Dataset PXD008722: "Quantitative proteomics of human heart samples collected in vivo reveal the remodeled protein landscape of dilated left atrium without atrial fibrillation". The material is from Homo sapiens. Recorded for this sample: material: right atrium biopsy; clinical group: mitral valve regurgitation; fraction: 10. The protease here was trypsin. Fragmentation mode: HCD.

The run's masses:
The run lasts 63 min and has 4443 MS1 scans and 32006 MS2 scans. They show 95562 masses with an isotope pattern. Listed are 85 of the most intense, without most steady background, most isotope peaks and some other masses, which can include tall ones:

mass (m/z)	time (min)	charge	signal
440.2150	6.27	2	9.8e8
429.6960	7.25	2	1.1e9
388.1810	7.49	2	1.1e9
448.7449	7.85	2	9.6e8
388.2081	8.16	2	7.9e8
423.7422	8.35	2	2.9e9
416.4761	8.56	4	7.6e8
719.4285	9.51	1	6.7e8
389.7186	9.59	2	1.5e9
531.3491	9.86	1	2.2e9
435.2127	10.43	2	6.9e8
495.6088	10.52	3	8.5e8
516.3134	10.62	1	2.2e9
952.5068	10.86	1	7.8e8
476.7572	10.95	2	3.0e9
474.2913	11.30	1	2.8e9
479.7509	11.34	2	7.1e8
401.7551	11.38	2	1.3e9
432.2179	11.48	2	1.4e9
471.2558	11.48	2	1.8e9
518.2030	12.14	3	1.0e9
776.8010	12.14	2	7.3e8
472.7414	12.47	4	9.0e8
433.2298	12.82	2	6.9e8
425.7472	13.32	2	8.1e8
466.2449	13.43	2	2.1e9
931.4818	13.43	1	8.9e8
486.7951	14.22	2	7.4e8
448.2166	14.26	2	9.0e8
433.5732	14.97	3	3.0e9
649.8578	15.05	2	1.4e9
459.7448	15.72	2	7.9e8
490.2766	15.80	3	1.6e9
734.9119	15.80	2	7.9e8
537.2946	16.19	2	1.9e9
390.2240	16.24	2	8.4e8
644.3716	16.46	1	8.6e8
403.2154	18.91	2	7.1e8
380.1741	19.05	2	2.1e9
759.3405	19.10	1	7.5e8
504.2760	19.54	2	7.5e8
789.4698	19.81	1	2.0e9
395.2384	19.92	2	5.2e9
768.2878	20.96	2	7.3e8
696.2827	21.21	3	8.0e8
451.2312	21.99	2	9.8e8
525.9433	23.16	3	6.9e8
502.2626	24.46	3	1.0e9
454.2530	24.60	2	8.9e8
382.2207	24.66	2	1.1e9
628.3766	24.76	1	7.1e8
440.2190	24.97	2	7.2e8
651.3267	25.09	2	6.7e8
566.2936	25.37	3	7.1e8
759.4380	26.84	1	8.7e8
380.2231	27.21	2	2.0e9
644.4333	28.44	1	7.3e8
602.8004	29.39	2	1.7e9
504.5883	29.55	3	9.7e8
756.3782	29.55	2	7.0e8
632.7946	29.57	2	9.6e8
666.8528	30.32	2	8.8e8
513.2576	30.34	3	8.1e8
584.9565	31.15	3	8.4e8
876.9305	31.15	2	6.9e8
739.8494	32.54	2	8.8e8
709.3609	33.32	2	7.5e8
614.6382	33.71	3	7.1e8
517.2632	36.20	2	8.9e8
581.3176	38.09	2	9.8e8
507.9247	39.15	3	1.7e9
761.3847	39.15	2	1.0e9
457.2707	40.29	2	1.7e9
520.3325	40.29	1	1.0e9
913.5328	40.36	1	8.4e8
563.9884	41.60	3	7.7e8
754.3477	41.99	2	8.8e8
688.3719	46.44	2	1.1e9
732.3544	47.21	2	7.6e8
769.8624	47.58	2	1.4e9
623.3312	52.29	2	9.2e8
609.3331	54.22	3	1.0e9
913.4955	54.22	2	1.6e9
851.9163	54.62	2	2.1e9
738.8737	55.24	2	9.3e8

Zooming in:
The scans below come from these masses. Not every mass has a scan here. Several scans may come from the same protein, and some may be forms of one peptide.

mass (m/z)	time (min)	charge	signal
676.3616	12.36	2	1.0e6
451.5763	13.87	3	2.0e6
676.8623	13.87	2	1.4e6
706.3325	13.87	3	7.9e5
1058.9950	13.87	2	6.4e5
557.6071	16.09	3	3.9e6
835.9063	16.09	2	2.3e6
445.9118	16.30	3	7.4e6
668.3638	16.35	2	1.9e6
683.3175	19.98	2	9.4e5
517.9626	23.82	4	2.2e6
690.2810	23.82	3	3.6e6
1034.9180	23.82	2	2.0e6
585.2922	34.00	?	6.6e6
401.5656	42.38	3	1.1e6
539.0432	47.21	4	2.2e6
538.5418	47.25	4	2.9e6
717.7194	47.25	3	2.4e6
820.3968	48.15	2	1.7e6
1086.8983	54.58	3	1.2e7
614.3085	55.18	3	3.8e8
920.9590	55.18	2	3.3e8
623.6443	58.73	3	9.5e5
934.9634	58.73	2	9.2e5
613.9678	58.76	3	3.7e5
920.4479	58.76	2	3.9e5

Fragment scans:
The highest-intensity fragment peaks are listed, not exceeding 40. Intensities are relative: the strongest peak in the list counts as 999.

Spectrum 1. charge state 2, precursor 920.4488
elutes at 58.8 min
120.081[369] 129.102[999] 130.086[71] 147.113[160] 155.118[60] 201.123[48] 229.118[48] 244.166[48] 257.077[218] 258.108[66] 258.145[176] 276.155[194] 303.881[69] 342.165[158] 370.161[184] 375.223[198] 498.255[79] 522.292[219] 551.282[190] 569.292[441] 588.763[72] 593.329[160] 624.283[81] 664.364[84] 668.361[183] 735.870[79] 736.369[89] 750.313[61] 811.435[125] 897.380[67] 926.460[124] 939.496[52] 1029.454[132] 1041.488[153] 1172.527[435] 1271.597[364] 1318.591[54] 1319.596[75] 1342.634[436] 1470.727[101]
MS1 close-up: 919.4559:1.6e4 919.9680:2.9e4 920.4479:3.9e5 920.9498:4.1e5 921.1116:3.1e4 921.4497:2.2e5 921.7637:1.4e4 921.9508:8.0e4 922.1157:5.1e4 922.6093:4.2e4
Candidate sequences:
#1 EQ[Ammonia-loss]LKAVM[Oxidation]DDFAAFVEK, 0.30
#2 other, 0.70
Peak assignments: F immonium = 120.08 | y1-H2O = 129.10 | y1-NH3 = 130.09 | y1 = 147.11 | y2-H2O = 258.15 | y2 = 276.16 | y3 = 375.22 | y4 = 522.29 | b10²⁺ = 588.76 | y5 = 593.33 | b11²⁺ = 624.28 | y6 = 664.36 | y7 = 811.44 | y8 = 926.46 | b9 = 1029.45 | y9 = 1041.49 | b12 = 1318.59 | b12 iso1 = 1319.60

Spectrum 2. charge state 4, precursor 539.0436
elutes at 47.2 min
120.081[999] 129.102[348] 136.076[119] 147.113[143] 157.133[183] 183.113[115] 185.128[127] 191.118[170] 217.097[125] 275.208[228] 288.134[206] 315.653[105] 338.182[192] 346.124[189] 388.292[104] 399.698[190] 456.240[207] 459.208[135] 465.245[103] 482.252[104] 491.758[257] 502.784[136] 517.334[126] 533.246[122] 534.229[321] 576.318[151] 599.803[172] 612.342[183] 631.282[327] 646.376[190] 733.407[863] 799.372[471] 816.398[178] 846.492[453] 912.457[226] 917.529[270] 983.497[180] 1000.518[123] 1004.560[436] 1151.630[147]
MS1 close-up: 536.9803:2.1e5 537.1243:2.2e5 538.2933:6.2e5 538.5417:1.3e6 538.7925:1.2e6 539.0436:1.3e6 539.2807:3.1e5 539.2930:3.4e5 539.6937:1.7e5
Candidate sequences:
#1 QVEHGPPALAFSALSEEIKK at M+2, 0.99
Peak assignments: F immonium = 120.08 | y1-H2O = 129.10 | y1 = 147.11 | internal AL-CO = 157.13 | internal AL = 185.13 | y2 = 275.21 | b6-H2O²⁺ = 315.65 | internal SEE = 346.12 | y3 = 388.29 | b8-H2O²⁺ = 399.70 | b9-H2O²⁺ = 456.24 | internal LSEE = 459.21 | b9²⁺ = 465.25 | b10-H2O²⁺ = 491.76 | y9²⁺ = 502.78 | y4 = 517.33 | b5-H2O = 533.25 | b5-NH3 = 534.23 | y10²⁺ = 576.32 | b6-NH3 = 631.28 | y5 = 646.38 | y6 = 733.41 | b8-NH3 = 799.37 | b8 = 816.40 | y7 = 846.49 | b9-NH3 = 912.46 | y8 = 917.53 | b10-NH3 = 983.50 | b10 = 1000.52 | y9 = 1004.56 | y10 = 1151.63

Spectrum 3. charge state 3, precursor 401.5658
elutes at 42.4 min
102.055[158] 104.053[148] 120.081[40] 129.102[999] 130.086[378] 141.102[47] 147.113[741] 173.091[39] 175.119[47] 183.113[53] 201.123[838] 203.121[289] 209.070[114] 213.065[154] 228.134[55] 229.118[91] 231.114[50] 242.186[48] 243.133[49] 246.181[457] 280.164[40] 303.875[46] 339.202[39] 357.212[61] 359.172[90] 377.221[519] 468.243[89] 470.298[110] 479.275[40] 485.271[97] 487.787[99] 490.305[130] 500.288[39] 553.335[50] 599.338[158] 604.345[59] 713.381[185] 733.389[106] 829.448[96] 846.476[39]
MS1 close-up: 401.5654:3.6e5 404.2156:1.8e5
Candidate sequences:
#1 DLKLENIMVK, 0.99
Peak assignments: E immonium = 102.06 | M immonium = 104.05 | y1-H2O = 129.10 | y1-NH3 = 130.09 | y1 = 147.11 | a2 = 201.12 | internal MV-CO = 203.12 | internal NI = 228.13 | b2 = 229.12 | internal MV = 231.11 | internal LK = 242.19 | internal LE = 243.13 | y2 = 246.18 | b3-H2O = 339.20 | b3 = 357.21 | internal NIM = 359.17 | y3 = 377.22 | b4 = 470.30 | y8-NH3²⁺ = 479.28 | internal KLEN = 485.27 | y8²⁺ = 487.79 | y4 = 490.31 | b5 = 599.34 | y5 = 604.35 | b6 = 713.38 | y6 = 733.39 | y7-NH3 = 829.45 | y7 = 846.48

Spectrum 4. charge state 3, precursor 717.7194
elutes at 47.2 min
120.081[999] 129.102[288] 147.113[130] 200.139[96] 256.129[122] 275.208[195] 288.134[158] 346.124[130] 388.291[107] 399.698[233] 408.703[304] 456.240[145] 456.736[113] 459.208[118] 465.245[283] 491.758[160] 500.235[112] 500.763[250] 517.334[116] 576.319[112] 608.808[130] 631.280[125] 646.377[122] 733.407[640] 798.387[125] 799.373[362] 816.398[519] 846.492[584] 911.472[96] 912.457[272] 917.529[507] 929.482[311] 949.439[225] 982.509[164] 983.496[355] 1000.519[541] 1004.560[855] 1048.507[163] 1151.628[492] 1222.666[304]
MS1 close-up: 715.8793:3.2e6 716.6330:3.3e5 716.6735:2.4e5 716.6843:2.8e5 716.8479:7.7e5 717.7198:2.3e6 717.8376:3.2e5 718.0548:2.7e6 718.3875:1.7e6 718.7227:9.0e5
Candidate sequences:
#1 QVEHGPPALAFSALSEEIKK, 0.99
Peak assignments: F immonium = 120.08 | y1-H2O = 129.10 | y1 = 147.11 | a2 = 200.14 | y2 = 275.21 | internal SEE = 346.12 | y3 = 388.29 | b8-H2O²⁺ = 399.70 | b8²⁺ = 408.70 | b9-H2O²⁺ = 456.24 | b9-NH3²⁺ = 456.74 | internal LSEE = 459.21 | b9²⁺ = 465.25 | b10-H2O²⁺ = 491.76 | b10²⁺ = 500.76 | y4 = 517.33 | y10²⁺ = 576.32 | b12-H2O²⁺ = 608.81 | b6-NH3 = 631.28 | y5 = 646.38 | y6 = 733.41 | b8-H2O = 798.39 | b8-NH3 = 799.37 | b8 = 816.40 | y7 = 846.49 | b9-H2O = 911.47 | b9-NH3 = 912.46 | y8 = 917.53 | b9 = 929.48 | b10-H2O = 982.51 | b10-NH3 = 983.50 | b10 = 1000.52 | y9 = 1004.56 | y10 = 1151.63 | y11 = 1222.67

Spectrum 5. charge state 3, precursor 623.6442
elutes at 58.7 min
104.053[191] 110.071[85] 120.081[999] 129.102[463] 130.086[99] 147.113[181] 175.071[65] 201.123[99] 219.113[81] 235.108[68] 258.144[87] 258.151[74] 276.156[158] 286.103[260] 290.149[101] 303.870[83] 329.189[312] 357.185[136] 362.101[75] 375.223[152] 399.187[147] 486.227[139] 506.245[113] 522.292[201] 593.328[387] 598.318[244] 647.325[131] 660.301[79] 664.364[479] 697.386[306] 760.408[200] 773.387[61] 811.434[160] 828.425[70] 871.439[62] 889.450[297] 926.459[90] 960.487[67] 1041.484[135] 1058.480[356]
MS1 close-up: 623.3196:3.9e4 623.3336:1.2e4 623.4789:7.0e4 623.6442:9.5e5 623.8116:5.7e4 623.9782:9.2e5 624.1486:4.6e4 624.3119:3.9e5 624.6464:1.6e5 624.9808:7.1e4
Candidate sequences:
#1 [Formyl]-EQLKAVMDDFAAFVEK, 0.90
Peak assignments: M immonium = 104.05 | F immonium = 120.08 | y1-H2O = 129.10 | y1-NH3 = 130.09 | y1 = 147.11 | internal FA = 219.11 | y2-H2O = 258.14 | y2 = 276.16 | b2 = 286.10 | internal FAA = 290.15 | internal MDD = 362.10 | y3 = 375.22 | b3 = 399.19 | y4 = 522.29 | y5 = 593.33 | b5 = 598.32 | y6 = 664.36 | b6 = 697.39 | y7 = 811.43 | b7 = 828.43 | y8 = 926.46 | y9 = 1041.48 | b9 = 1058.48

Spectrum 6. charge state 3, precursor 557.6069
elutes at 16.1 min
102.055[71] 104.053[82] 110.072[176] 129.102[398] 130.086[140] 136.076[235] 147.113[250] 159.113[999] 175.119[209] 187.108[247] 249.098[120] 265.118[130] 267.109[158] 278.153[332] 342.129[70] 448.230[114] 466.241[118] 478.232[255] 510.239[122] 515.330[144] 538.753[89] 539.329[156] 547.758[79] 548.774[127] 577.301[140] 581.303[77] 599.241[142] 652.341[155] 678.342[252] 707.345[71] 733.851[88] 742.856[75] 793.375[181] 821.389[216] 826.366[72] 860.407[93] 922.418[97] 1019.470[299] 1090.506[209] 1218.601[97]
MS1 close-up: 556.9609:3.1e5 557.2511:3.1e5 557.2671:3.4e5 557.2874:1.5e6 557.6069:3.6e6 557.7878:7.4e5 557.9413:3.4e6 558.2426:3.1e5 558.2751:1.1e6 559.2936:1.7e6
Candidate sequences:
#1 SVEHKAPEDTVAEMK, 0.99
Peak assignments: E immonium = 102.06 | M immonium = 104.05 | H immonium = 110.07 | y1-H2O = 129.10 | y1-NH3 = 130.09 | y1 = 147.11 | a2 = 159.11 | b2 = 187.11 | internal EH-H2O = 249.10 | internal EH = 267.11 | y2 = 278.15 | internal PED = 342.13 | internal EHKA = 466.24 | y4 = 478.23 | y9²⁺ = 510.24 | b10-H2O²⁺ = 538.75 | b10²⁺ = 547.76 | y5 = 577.30 | b5 = 581.30 | b6 = 652.34 | y6 = 678.34 | y13-H2O²⁺ = 733.85 | y13²⁺ = 742.86 | y7 = 793.38 | y8 = 922.42 | y9 = 1019.47 | y10 = 1090.51 | y11 = 1218.60

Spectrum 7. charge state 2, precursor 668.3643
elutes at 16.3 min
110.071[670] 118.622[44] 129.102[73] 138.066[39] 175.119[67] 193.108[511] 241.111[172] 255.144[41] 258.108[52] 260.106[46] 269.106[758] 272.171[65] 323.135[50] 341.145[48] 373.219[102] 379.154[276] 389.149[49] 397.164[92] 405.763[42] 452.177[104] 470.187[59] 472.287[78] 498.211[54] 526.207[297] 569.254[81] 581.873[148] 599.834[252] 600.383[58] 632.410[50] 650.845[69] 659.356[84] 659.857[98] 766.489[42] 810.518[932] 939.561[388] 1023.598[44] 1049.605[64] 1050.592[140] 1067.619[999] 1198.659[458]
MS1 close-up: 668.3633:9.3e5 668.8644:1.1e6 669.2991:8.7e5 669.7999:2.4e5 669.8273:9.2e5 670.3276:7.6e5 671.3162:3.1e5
Candidate sequences:
#1 HMQEPLKVTPR, 0.99
Peak assignments: H immonium = 110.07 | y1 = 175.12 | a2 = 241.11 | y2-NH3 = 255.14 | internal QE = 258.11 | internal MQ = 260.11 | b2 = 269.11 | y2 = 272.17 | y3 = 373.22 | b3-H2O = 379.15 | internal MQE = 389.15 | b3 = 397.16 | y7²⁺ = 405.76 | y4 = 472.29 | a4 = 498.21 | b4 = 526.21 | y10²⁺ = 599.83 | y5 = 600.38 | parent-H2O²⁺ = 659.36 | parent-H2O²⁺ iso1 = 659.86 | y7 = 810.52 | y8 = 939.56 | y9-H2O = 1049.61 | y9-NH3 = 1050.59 | y9 = 1067.62 | y10 = 1198.66

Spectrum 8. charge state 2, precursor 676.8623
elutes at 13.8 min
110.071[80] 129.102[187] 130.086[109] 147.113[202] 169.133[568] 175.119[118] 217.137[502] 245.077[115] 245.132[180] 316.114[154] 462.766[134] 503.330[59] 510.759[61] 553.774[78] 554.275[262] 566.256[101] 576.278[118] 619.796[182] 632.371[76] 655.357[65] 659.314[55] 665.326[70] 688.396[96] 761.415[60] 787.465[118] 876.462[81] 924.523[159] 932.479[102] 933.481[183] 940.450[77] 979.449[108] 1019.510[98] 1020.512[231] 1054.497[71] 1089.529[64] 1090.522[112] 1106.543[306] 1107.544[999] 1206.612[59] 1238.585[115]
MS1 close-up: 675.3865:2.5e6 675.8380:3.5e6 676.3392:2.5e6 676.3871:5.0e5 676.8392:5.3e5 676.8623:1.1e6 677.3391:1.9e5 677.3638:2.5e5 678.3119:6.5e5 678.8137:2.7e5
Candidate sequences:
#1 DEALHVKNEAVK, 0.99
Peak assignments: H immonium = 110.07 | y1-H2O = 129.10 | y1-NH3 = 130.09 | y1 = 147.11 | b2 = 245.08 | b3 = 316.11 | y8²⁺ = 462.77 | b10²⁺ = 554.28 | b5 = 566.26 | b6 = 665.33 | y6 = 688.40 | y7 = 787.47 | y8 = 924.52 | b10-H2O = 1089.53 | b10-NH3 = 1090.52 | b10 = 1107.54 | b11 = 1206.61
Further peaks fit a co-eluting peptide: LMSSGNEESLRK (2+), giving b2 = 245.13 | y4 = 503.33 | y5 = 632.37 | y6 = 761.42 | y8 = 932.48 | y9 = 1019.51 | y10 = 1106.54

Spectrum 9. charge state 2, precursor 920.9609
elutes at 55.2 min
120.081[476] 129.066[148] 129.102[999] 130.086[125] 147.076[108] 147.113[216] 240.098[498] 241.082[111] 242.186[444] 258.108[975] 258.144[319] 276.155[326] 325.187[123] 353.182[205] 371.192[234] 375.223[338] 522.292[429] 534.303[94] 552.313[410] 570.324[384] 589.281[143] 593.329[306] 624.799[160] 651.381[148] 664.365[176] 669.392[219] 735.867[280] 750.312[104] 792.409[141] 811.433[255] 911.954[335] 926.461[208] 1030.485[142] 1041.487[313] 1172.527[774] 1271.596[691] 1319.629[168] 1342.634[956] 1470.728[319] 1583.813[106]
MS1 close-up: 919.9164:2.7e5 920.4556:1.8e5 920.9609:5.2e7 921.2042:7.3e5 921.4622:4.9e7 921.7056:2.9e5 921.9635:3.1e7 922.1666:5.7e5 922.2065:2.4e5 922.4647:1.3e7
Against scan 5, this peptide measures about 28.00 Da lighter. The peaks in common include that scan's y2, y3, y4, y5, y6, y7, y8 and y9. Moved by the same mass: that scan's b3 to 371.19, b5 to 570.32, b6 to 669.39, b9 to 1030.49.
Candidate sequences:
#1 EQLKAVMDDFAAFVEK, 0.99
Peak assignments: F immonium = 120.08 | y1-H2O = 129.10 | y1-NH3 = 130.09 | y1 = 147.11 | b2-H2O = 240.10 | b2-NH3 = 241.08 | internal LK = 242.19 | b2 = 258.11 | y2-H2O = 258.14 | y2 = 276.16 | b3-H2O = 353.18 | b3 = 371.19 | y3 = 375.22 | y4 = 522.29 | b5-H2O = 552.31 | b5 = 570.32 | b10²⁺ = 589.28 | y5 = 593.33 | b11²⁺ = 624.80 | b6-H2O = 651.38 | y6 = 664.37 | b6 = 669.39 | y13²⁺ = 735.87 | y14²⁺ = 792.41 | y7 = 811.43 | parent-H2O²⁺ = 911.95 | y8 = 926.46 | b9 = 1030.49 | y9 = 1041.49 | y10 = 1172.53 | y11 = 1271.60 | b12 = 1319.63 | y12 = 1342.63 | y13 = 1470.73 | y14 = 1583.81

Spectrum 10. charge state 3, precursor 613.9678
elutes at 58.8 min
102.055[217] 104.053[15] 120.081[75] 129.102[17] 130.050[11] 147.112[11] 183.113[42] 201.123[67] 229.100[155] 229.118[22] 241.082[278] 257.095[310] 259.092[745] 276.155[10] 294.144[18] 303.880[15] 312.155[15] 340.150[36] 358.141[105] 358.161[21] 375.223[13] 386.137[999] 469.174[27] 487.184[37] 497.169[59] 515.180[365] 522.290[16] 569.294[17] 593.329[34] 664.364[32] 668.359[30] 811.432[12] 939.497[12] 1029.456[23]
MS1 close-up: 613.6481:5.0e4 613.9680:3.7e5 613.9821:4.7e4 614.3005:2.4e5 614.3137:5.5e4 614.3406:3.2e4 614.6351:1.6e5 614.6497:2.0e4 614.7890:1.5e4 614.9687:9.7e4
Compared with scan 9, this peptide measures about 1.03 Da lighter. Shared peaks include that scan's y1, y2, y3, y4, y5, y6 and y7. Shifted by that mass: scan 9's b9 to 1029.46.
Candidate sequences:
#1 EQ[Ammonia-loss]LKAVM[Oxidation]DDFAAFVEK, 0.70
#2 other, 0.30
Peak assignments: a1 = 102.06 | M immonium = 104.05 | F immonium = 120.08 | y1-H2O = 129.10 | y1 = 147.11 | b2 = 241.08 | y2 = 276.16 | y3 = 375.22 | y4 = 522.29 | y5 = 593.33 | y6 = 664.36 | y7 = 811.43 | b9 = 1029.46

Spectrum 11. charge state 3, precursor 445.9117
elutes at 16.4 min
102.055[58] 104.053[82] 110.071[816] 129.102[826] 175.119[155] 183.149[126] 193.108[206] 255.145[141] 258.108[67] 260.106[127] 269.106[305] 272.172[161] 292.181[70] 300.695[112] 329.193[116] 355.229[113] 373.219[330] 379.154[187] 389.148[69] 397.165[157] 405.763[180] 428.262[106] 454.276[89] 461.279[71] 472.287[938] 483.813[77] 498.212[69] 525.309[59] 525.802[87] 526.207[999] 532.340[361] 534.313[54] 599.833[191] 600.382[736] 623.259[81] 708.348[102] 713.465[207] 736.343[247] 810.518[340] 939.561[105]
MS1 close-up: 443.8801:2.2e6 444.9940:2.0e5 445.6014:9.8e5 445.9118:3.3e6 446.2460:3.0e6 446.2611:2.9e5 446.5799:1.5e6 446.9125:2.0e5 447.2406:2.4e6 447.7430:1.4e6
The same neutral mass as scan 7, at another charge and at about the same time. Shared peaks include that scan's y2, y3, y4, y5, y7, y7²⁺, y8 and y10²⁺.
Candidate sequences:
#1 HMQEPLKVTPR, 0.99
Peak assignments: E immonium = 102.06 | M immonium = 104.05 | H immonium = 110.07 | y1 = 175.12 | y2-NH3 = 255.15 | internal QE = 258.11 | internal MQ = 260.11 | b2 = 269.11 | y2 = 272.17 | y5-NH3²⁺ = 292.18 | y5²⁺ = 300.70 | y3 = 373.22 | b3-H2O = 379.15 | internal MQE = 389.15 | b3 = 397.17 | y7²⁺ = 405.76 | y4-H2O = 454.28 | y8-H2O²⁺ = 461.28 | y4 = 472.29 | a4 = 498.21 | y9-H2O²⁺ = 525.31 | y9-NH3²⁺ = 525.80 | b4 = 526.21 | y9²⁺ = 534.31 | y10²⁺ = 599.83 | y5 = 600.38 | b5 = 623.26 | a6 = 708.35 | y6 = 713.47 | b6 = 736.34 | y7 = 810.52 | y8 = 939.56

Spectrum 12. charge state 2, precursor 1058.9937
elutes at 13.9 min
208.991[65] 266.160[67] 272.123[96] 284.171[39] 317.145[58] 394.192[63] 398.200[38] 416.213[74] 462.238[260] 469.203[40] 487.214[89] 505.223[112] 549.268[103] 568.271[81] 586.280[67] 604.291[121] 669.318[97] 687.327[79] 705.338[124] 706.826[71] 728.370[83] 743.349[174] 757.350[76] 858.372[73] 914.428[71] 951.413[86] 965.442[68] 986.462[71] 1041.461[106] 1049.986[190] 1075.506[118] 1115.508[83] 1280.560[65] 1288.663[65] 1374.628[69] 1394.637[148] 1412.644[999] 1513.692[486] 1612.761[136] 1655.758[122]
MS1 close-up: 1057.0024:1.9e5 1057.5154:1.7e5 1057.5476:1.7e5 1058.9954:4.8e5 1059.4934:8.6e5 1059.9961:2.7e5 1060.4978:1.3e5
Candidate sequences:
#1 STTSQVTPAEEKDGHSPMSK, 0.99
Peak assignments: b3-H2O = 272.12 | internal TSQ = 317.15 | internal TSQV = 416.21 | y4 = 462.24 | b5-H2O = 487.21 | b5 = 505.22 | y5 = 549.27 | b6-H2O = 586.28 | b6 = 604.29 | b7-H2O = 687.33 | b7 = 705.34 | y13²⁺ = 706.83 | y7 = 743.35 | y14²⁺ = 757.35 | y8 = 858.37 | y17²⁺ = 914.43 | y9 = 986.46 | parent-H2O²⁺ = 1049.99 | y10 = 1115.51 | b13 = 1374.63 | y13-H2O = 1394.64 | y13 = 1412.64 | y14 = 1513.69 | y15 = 1612.76 | b16 = 1655.76

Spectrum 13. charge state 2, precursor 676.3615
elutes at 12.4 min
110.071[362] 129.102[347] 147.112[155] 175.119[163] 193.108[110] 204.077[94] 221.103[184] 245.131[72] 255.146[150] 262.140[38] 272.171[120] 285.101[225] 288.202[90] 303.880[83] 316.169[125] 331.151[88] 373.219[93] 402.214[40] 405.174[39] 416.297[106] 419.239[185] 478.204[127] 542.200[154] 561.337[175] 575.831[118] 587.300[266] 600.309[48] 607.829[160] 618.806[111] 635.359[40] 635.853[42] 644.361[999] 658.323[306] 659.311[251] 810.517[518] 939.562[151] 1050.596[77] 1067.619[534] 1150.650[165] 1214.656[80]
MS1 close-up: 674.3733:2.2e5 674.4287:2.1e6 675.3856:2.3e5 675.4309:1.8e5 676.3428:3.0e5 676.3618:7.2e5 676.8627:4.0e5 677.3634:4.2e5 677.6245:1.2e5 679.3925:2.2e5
Relative to scan 7, the neutral mass is about 15.99 Da heavier. The peaks in common include that scan's y1, y2, y3, y7, y8 and y9. Moved by the same mass, divided by the ion's charge: that scan's b2 to 285.10, b4 to 542.20, y10 to 1214.66, y10²⁺ to 607.83.
Candidate sequences:
#1 HM[Oxidation]QEPLKVTPR, 0.99
Peak assignments: H immonium = 110.07 | y1 = 175.12 | b2-CH4SO = 221.10 | y2-NH3 = 255.15 | y2 = 272.17 | b2 = 285.10 | y3 = 373.22 | b4-CH4SO = 478.20 | b4 = 542.20 | y10-CH4SO²⁺ = 575.83 | y10²⁺ = 607.83 | parent-CH4SO²⁺ = 644.36 | y7 = 810.52 | y8 = 939.56 | y9-NH3 = 1050.60 | y9 = 1067.62 | y10-CH4SO = 1150.65 | y10 = 1214.66

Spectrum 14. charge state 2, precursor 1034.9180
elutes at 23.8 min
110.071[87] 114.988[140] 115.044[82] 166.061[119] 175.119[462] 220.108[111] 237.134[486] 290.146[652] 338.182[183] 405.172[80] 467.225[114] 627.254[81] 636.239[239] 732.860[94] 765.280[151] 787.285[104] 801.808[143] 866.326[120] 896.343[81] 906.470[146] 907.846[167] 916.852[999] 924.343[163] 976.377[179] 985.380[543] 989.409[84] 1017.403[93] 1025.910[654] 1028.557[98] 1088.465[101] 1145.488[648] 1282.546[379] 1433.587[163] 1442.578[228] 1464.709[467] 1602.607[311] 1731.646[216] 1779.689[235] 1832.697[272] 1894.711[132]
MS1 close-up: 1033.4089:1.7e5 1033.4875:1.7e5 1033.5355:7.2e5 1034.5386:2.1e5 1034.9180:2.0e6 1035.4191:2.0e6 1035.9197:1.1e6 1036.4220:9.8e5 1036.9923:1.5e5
Candidate sequences:
#1 VHTEC[Carbamidomethyl]C[Carbamidomethyl]HGD[Dehydrated]LLEC[Carbamidomethyl]ADDR, 0.85
#2 other, 0.15
Peak assignments: H immonium = 110.07 | y1 = 175.12 | b2 = 237.13 | y2 = 290.15 | b3 = 338.18 | y3 = 405.17 | b4 = 467.23 | b5 = 627.25 | y5 = 636.24 | y6 = 765.28 | b6 = 787.29 | y13²⁺ = 801.81 | y14²⁺ = 866.33 | a7 = 896.34 | y15-H2O²⁺ = 907.85 | y15²⁺ = 916.85 | b7 = 924.34 | y16-H2O²⁺ = 976.38 | y16²⁺ = 985.38 | parent-H2O²⁺ = 1025.91 | y9 = 1088.47 | y10 = 1145.49 | y11 = 1282.55 | b12 = 1433.59 | y12 = 1442.58 | y13 = 1602.61 | y14 = 1731.65 | b15 = 1779.69 | y15 = 1832.70 | b16 = 1894.71

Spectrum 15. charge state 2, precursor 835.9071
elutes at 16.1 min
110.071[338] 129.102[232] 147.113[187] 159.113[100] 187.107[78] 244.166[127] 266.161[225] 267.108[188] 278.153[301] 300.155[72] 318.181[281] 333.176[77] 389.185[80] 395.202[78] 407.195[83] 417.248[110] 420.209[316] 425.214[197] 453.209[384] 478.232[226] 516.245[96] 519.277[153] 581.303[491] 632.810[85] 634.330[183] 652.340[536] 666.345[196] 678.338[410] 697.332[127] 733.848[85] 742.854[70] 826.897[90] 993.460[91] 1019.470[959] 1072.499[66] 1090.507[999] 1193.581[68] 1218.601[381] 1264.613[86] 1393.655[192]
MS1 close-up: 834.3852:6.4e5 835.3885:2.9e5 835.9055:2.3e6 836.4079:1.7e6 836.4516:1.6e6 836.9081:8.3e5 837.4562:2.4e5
The same neutral mass as scan 6, in a different charge state and at about the same time. Shared peaks include scan 6's b6, y1, y2, y4, y9, y10, y11 and y13²⁺.
Candidate sequences:
#1 SVEHKAPEDTVAEMK, 0.99
Peak assignments: H immonium = 110.07 | y1-H2O = 129.10 | y1 = 147.11 | a2 = 159.11 | b2 = 187.11 | internal HK = 266.16 | internal EH = 267.11 | y2 = 278.15 | internal VAE = 300.16 | y3-H2O = 389.19 | internal EHK = 395.20 | y3 = 407.20 | a4 = 425.21 | b4 = 453.21 | y4 = 478.23 | b5 = 581.30 | b12²⁺ = 632.81 | b6-H2O = 634.33 | b6 = 652.34 | b13²⁺ = 697.33 | y13-H2O²⁺ = 733.85 | y13²⁺ = 742.85 | parent-H2O²⁺ = 826.90 | b9 = 993.46 | y9 = 1019.47 | y10-H2O = 1072.50 | y10 = 1090.51 | b11 = 1193.58 | y11 = 1218.60 | b12 = 1264.61 | b13 = 1393.66

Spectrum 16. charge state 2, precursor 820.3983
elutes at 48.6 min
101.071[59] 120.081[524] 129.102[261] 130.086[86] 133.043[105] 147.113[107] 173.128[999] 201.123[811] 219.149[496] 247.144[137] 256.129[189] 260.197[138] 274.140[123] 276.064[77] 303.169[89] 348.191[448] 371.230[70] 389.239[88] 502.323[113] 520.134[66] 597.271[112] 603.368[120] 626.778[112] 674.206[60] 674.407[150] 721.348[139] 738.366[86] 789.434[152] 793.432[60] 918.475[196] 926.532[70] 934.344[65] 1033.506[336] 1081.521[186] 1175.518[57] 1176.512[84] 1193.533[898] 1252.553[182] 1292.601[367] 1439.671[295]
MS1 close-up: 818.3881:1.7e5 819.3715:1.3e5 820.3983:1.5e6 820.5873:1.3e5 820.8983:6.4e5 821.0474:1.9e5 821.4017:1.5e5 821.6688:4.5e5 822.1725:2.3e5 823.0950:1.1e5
Candidate sequences:
#1 TVFVC[Carbamidomethyl]DEDATLELK, 0.99
Peak assignments: F immonium = 120.08 | y1-H2O = 129.10 | y1-NH3 = 130.09 | C(cam) immonium = 133.04 | y1 = 147.11 | a2 = 173.13 | b2 = 201.12 | internal VF-CO = 219.15 | internal VF = 247.14 | y2 = 260.20 | internal C[Carbamidomethyl]D = 276.06 | b3 = 348.19 | y3-H2O = 371.23 | y3 = 389.24 | y4 = 502.32 | internal C[Carbamidomethyl]DED = 520.13 | y10²⁺ = 597.27 | y5 = 603.37 | y6 = 674.41 | y7 = 789.43 | y8 = 918.48 | y9 = 1033.51 | y10-H2O = 1175.52 | y10-NH3 = 1176.51 | y10 = 1193.53 | y11 = 1292.60 | y12 = 1439.67

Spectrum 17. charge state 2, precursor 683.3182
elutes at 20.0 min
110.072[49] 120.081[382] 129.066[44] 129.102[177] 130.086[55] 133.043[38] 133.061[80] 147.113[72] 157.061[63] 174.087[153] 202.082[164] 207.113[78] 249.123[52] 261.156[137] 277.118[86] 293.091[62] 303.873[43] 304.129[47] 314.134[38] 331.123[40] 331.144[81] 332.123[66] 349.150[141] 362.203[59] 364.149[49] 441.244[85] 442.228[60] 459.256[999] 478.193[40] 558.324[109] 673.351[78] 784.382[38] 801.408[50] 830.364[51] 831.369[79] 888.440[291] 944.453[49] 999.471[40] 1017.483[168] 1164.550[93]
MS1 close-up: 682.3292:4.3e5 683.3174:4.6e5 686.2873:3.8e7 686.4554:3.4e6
Candidate sequences:
#1 NSFESQDVPTNK, 0.99
Peak assignments: F immonium = 120.08 | y1-H2O = 129.10 | y1-NH3 = 130.09 | y1 = 147.11 | a2 = 174.09 | b2 = 202.08 | internal FE-CO = 249.12 | y2 = 261.16 | internal FE = 277.12 | internal SQD = 331.12 | b3-H2O = 331.14 | b3-NH3 = 332.12 | b3 = 349.15 | y3 = 362.20 | internal SFE = 364.15 | y4-H2O = 441.24 | y4-NH3 = 442.23 | y4 = 459.26 | b4 = 478.19 | y5 = 558.32 | y6 = 673.35 | y7-NH3 = 784.38 | y7 = 801.41 | y8 = 888.44 | y9-H2O = 999.47 | y9 = 1017.48 | y10 = 1164.55

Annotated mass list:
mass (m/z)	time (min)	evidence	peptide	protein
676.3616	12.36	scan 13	HM[Oxidation]QEPLKVTPR	MAP1A
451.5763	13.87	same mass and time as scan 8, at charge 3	DEALHVKNEAVK	MAP1A
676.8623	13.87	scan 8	DEALHVKNEAVK	MAP1A
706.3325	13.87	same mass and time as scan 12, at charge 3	STTSQVTPAEEKDGHSPMSK	MAP1A
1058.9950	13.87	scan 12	STTSQVTPAEEKDGHSPMSK	MAP1A
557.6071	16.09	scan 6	SVEHKAPEDTVAEMK	MAP1A
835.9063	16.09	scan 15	SVEHKAPEDTVAEMK	MAP1A
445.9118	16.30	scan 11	HMQEPLKVTPR	MAP1A
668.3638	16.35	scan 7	HMQEPLKVTPR	MAP1A
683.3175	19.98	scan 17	NSFESQDVPTNK	CMYA5
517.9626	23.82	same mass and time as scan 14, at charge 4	VHTEC[Carbamidomethyl]C[Carbamidomethyl]HGD[Dehydrated]LLEC[Carbamidomethyl]ADDR	ALB
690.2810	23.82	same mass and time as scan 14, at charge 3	VHTEC[Carbamidomethyl]C[Carbamidomethyl]HGD[Dehydrated]LLEC[Carbamidomethyl]ADDR	ALB
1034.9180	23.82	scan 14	VHTEC[Carbamidomethyl]C[Carbamidomethyl]HGD[Dehydrated]LLEC[Carbamidomethyl]ADDR	ALB
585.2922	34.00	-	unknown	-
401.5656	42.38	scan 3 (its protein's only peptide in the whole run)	DLKLENIMVK	STK33 (rests on one peptide)
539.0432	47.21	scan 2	QVEHGPPALAFSALSEEIKK at M+2	CMYA5
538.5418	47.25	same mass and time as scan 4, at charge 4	QVEHGPPALAFSALSEEIKK	CMYA5
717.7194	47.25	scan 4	QVEHGPPALAFSALSEEIKK	CMYA5
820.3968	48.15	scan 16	TVFVC[Carbamidomethyl]DEDATLELK	GNPDA1
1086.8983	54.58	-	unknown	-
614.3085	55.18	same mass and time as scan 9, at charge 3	EQLKAVMDDFAAFVEK	ALB
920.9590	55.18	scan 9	EQLKAVMDDFAAFVEK	ALB
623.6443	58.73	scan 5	[Formyl]-EQLKAVMDDFAAFVEK	ALB
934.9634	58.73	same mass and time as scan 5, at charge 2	[Formyl]-EQLKAVMDDFAAFVEK	ALB
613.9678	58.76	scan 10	EQ[Ammonia-loss]LKAVM[Oxidation]DDFAAFVEK (uncertain)	ALB, if the peptide is right
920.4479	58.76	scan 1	EQ[Ammonia-loss]LKAVM[Oxidation]DDFAAFVEK (only a guess)	ALB, if the peptide is right

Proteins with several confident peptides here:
- Scans 2, 4 and 17: 2 peptides of Cardiomyopathy-associated protein 5 (CMYA5, Q8N3K9). These scans cover residues 154-165 and 1326-1345 of its 4069 residues.
- Scans 5, 9 and 14: 2 peptides of Albumin (ALB, P02768). These scans cover residues 265-281 and 566-581 of its 609 residues. Scans 1 and 10 may belong here too.
- Scans 6, 7, 8, 11, 12, 13 and 15: 4 peptides of Microtubule-associated protein 1A (MAP1A, P78559). These scans cover residues 684-694, 1391-1402, 1505-1519 and 2649-2668 of its 2803 residues.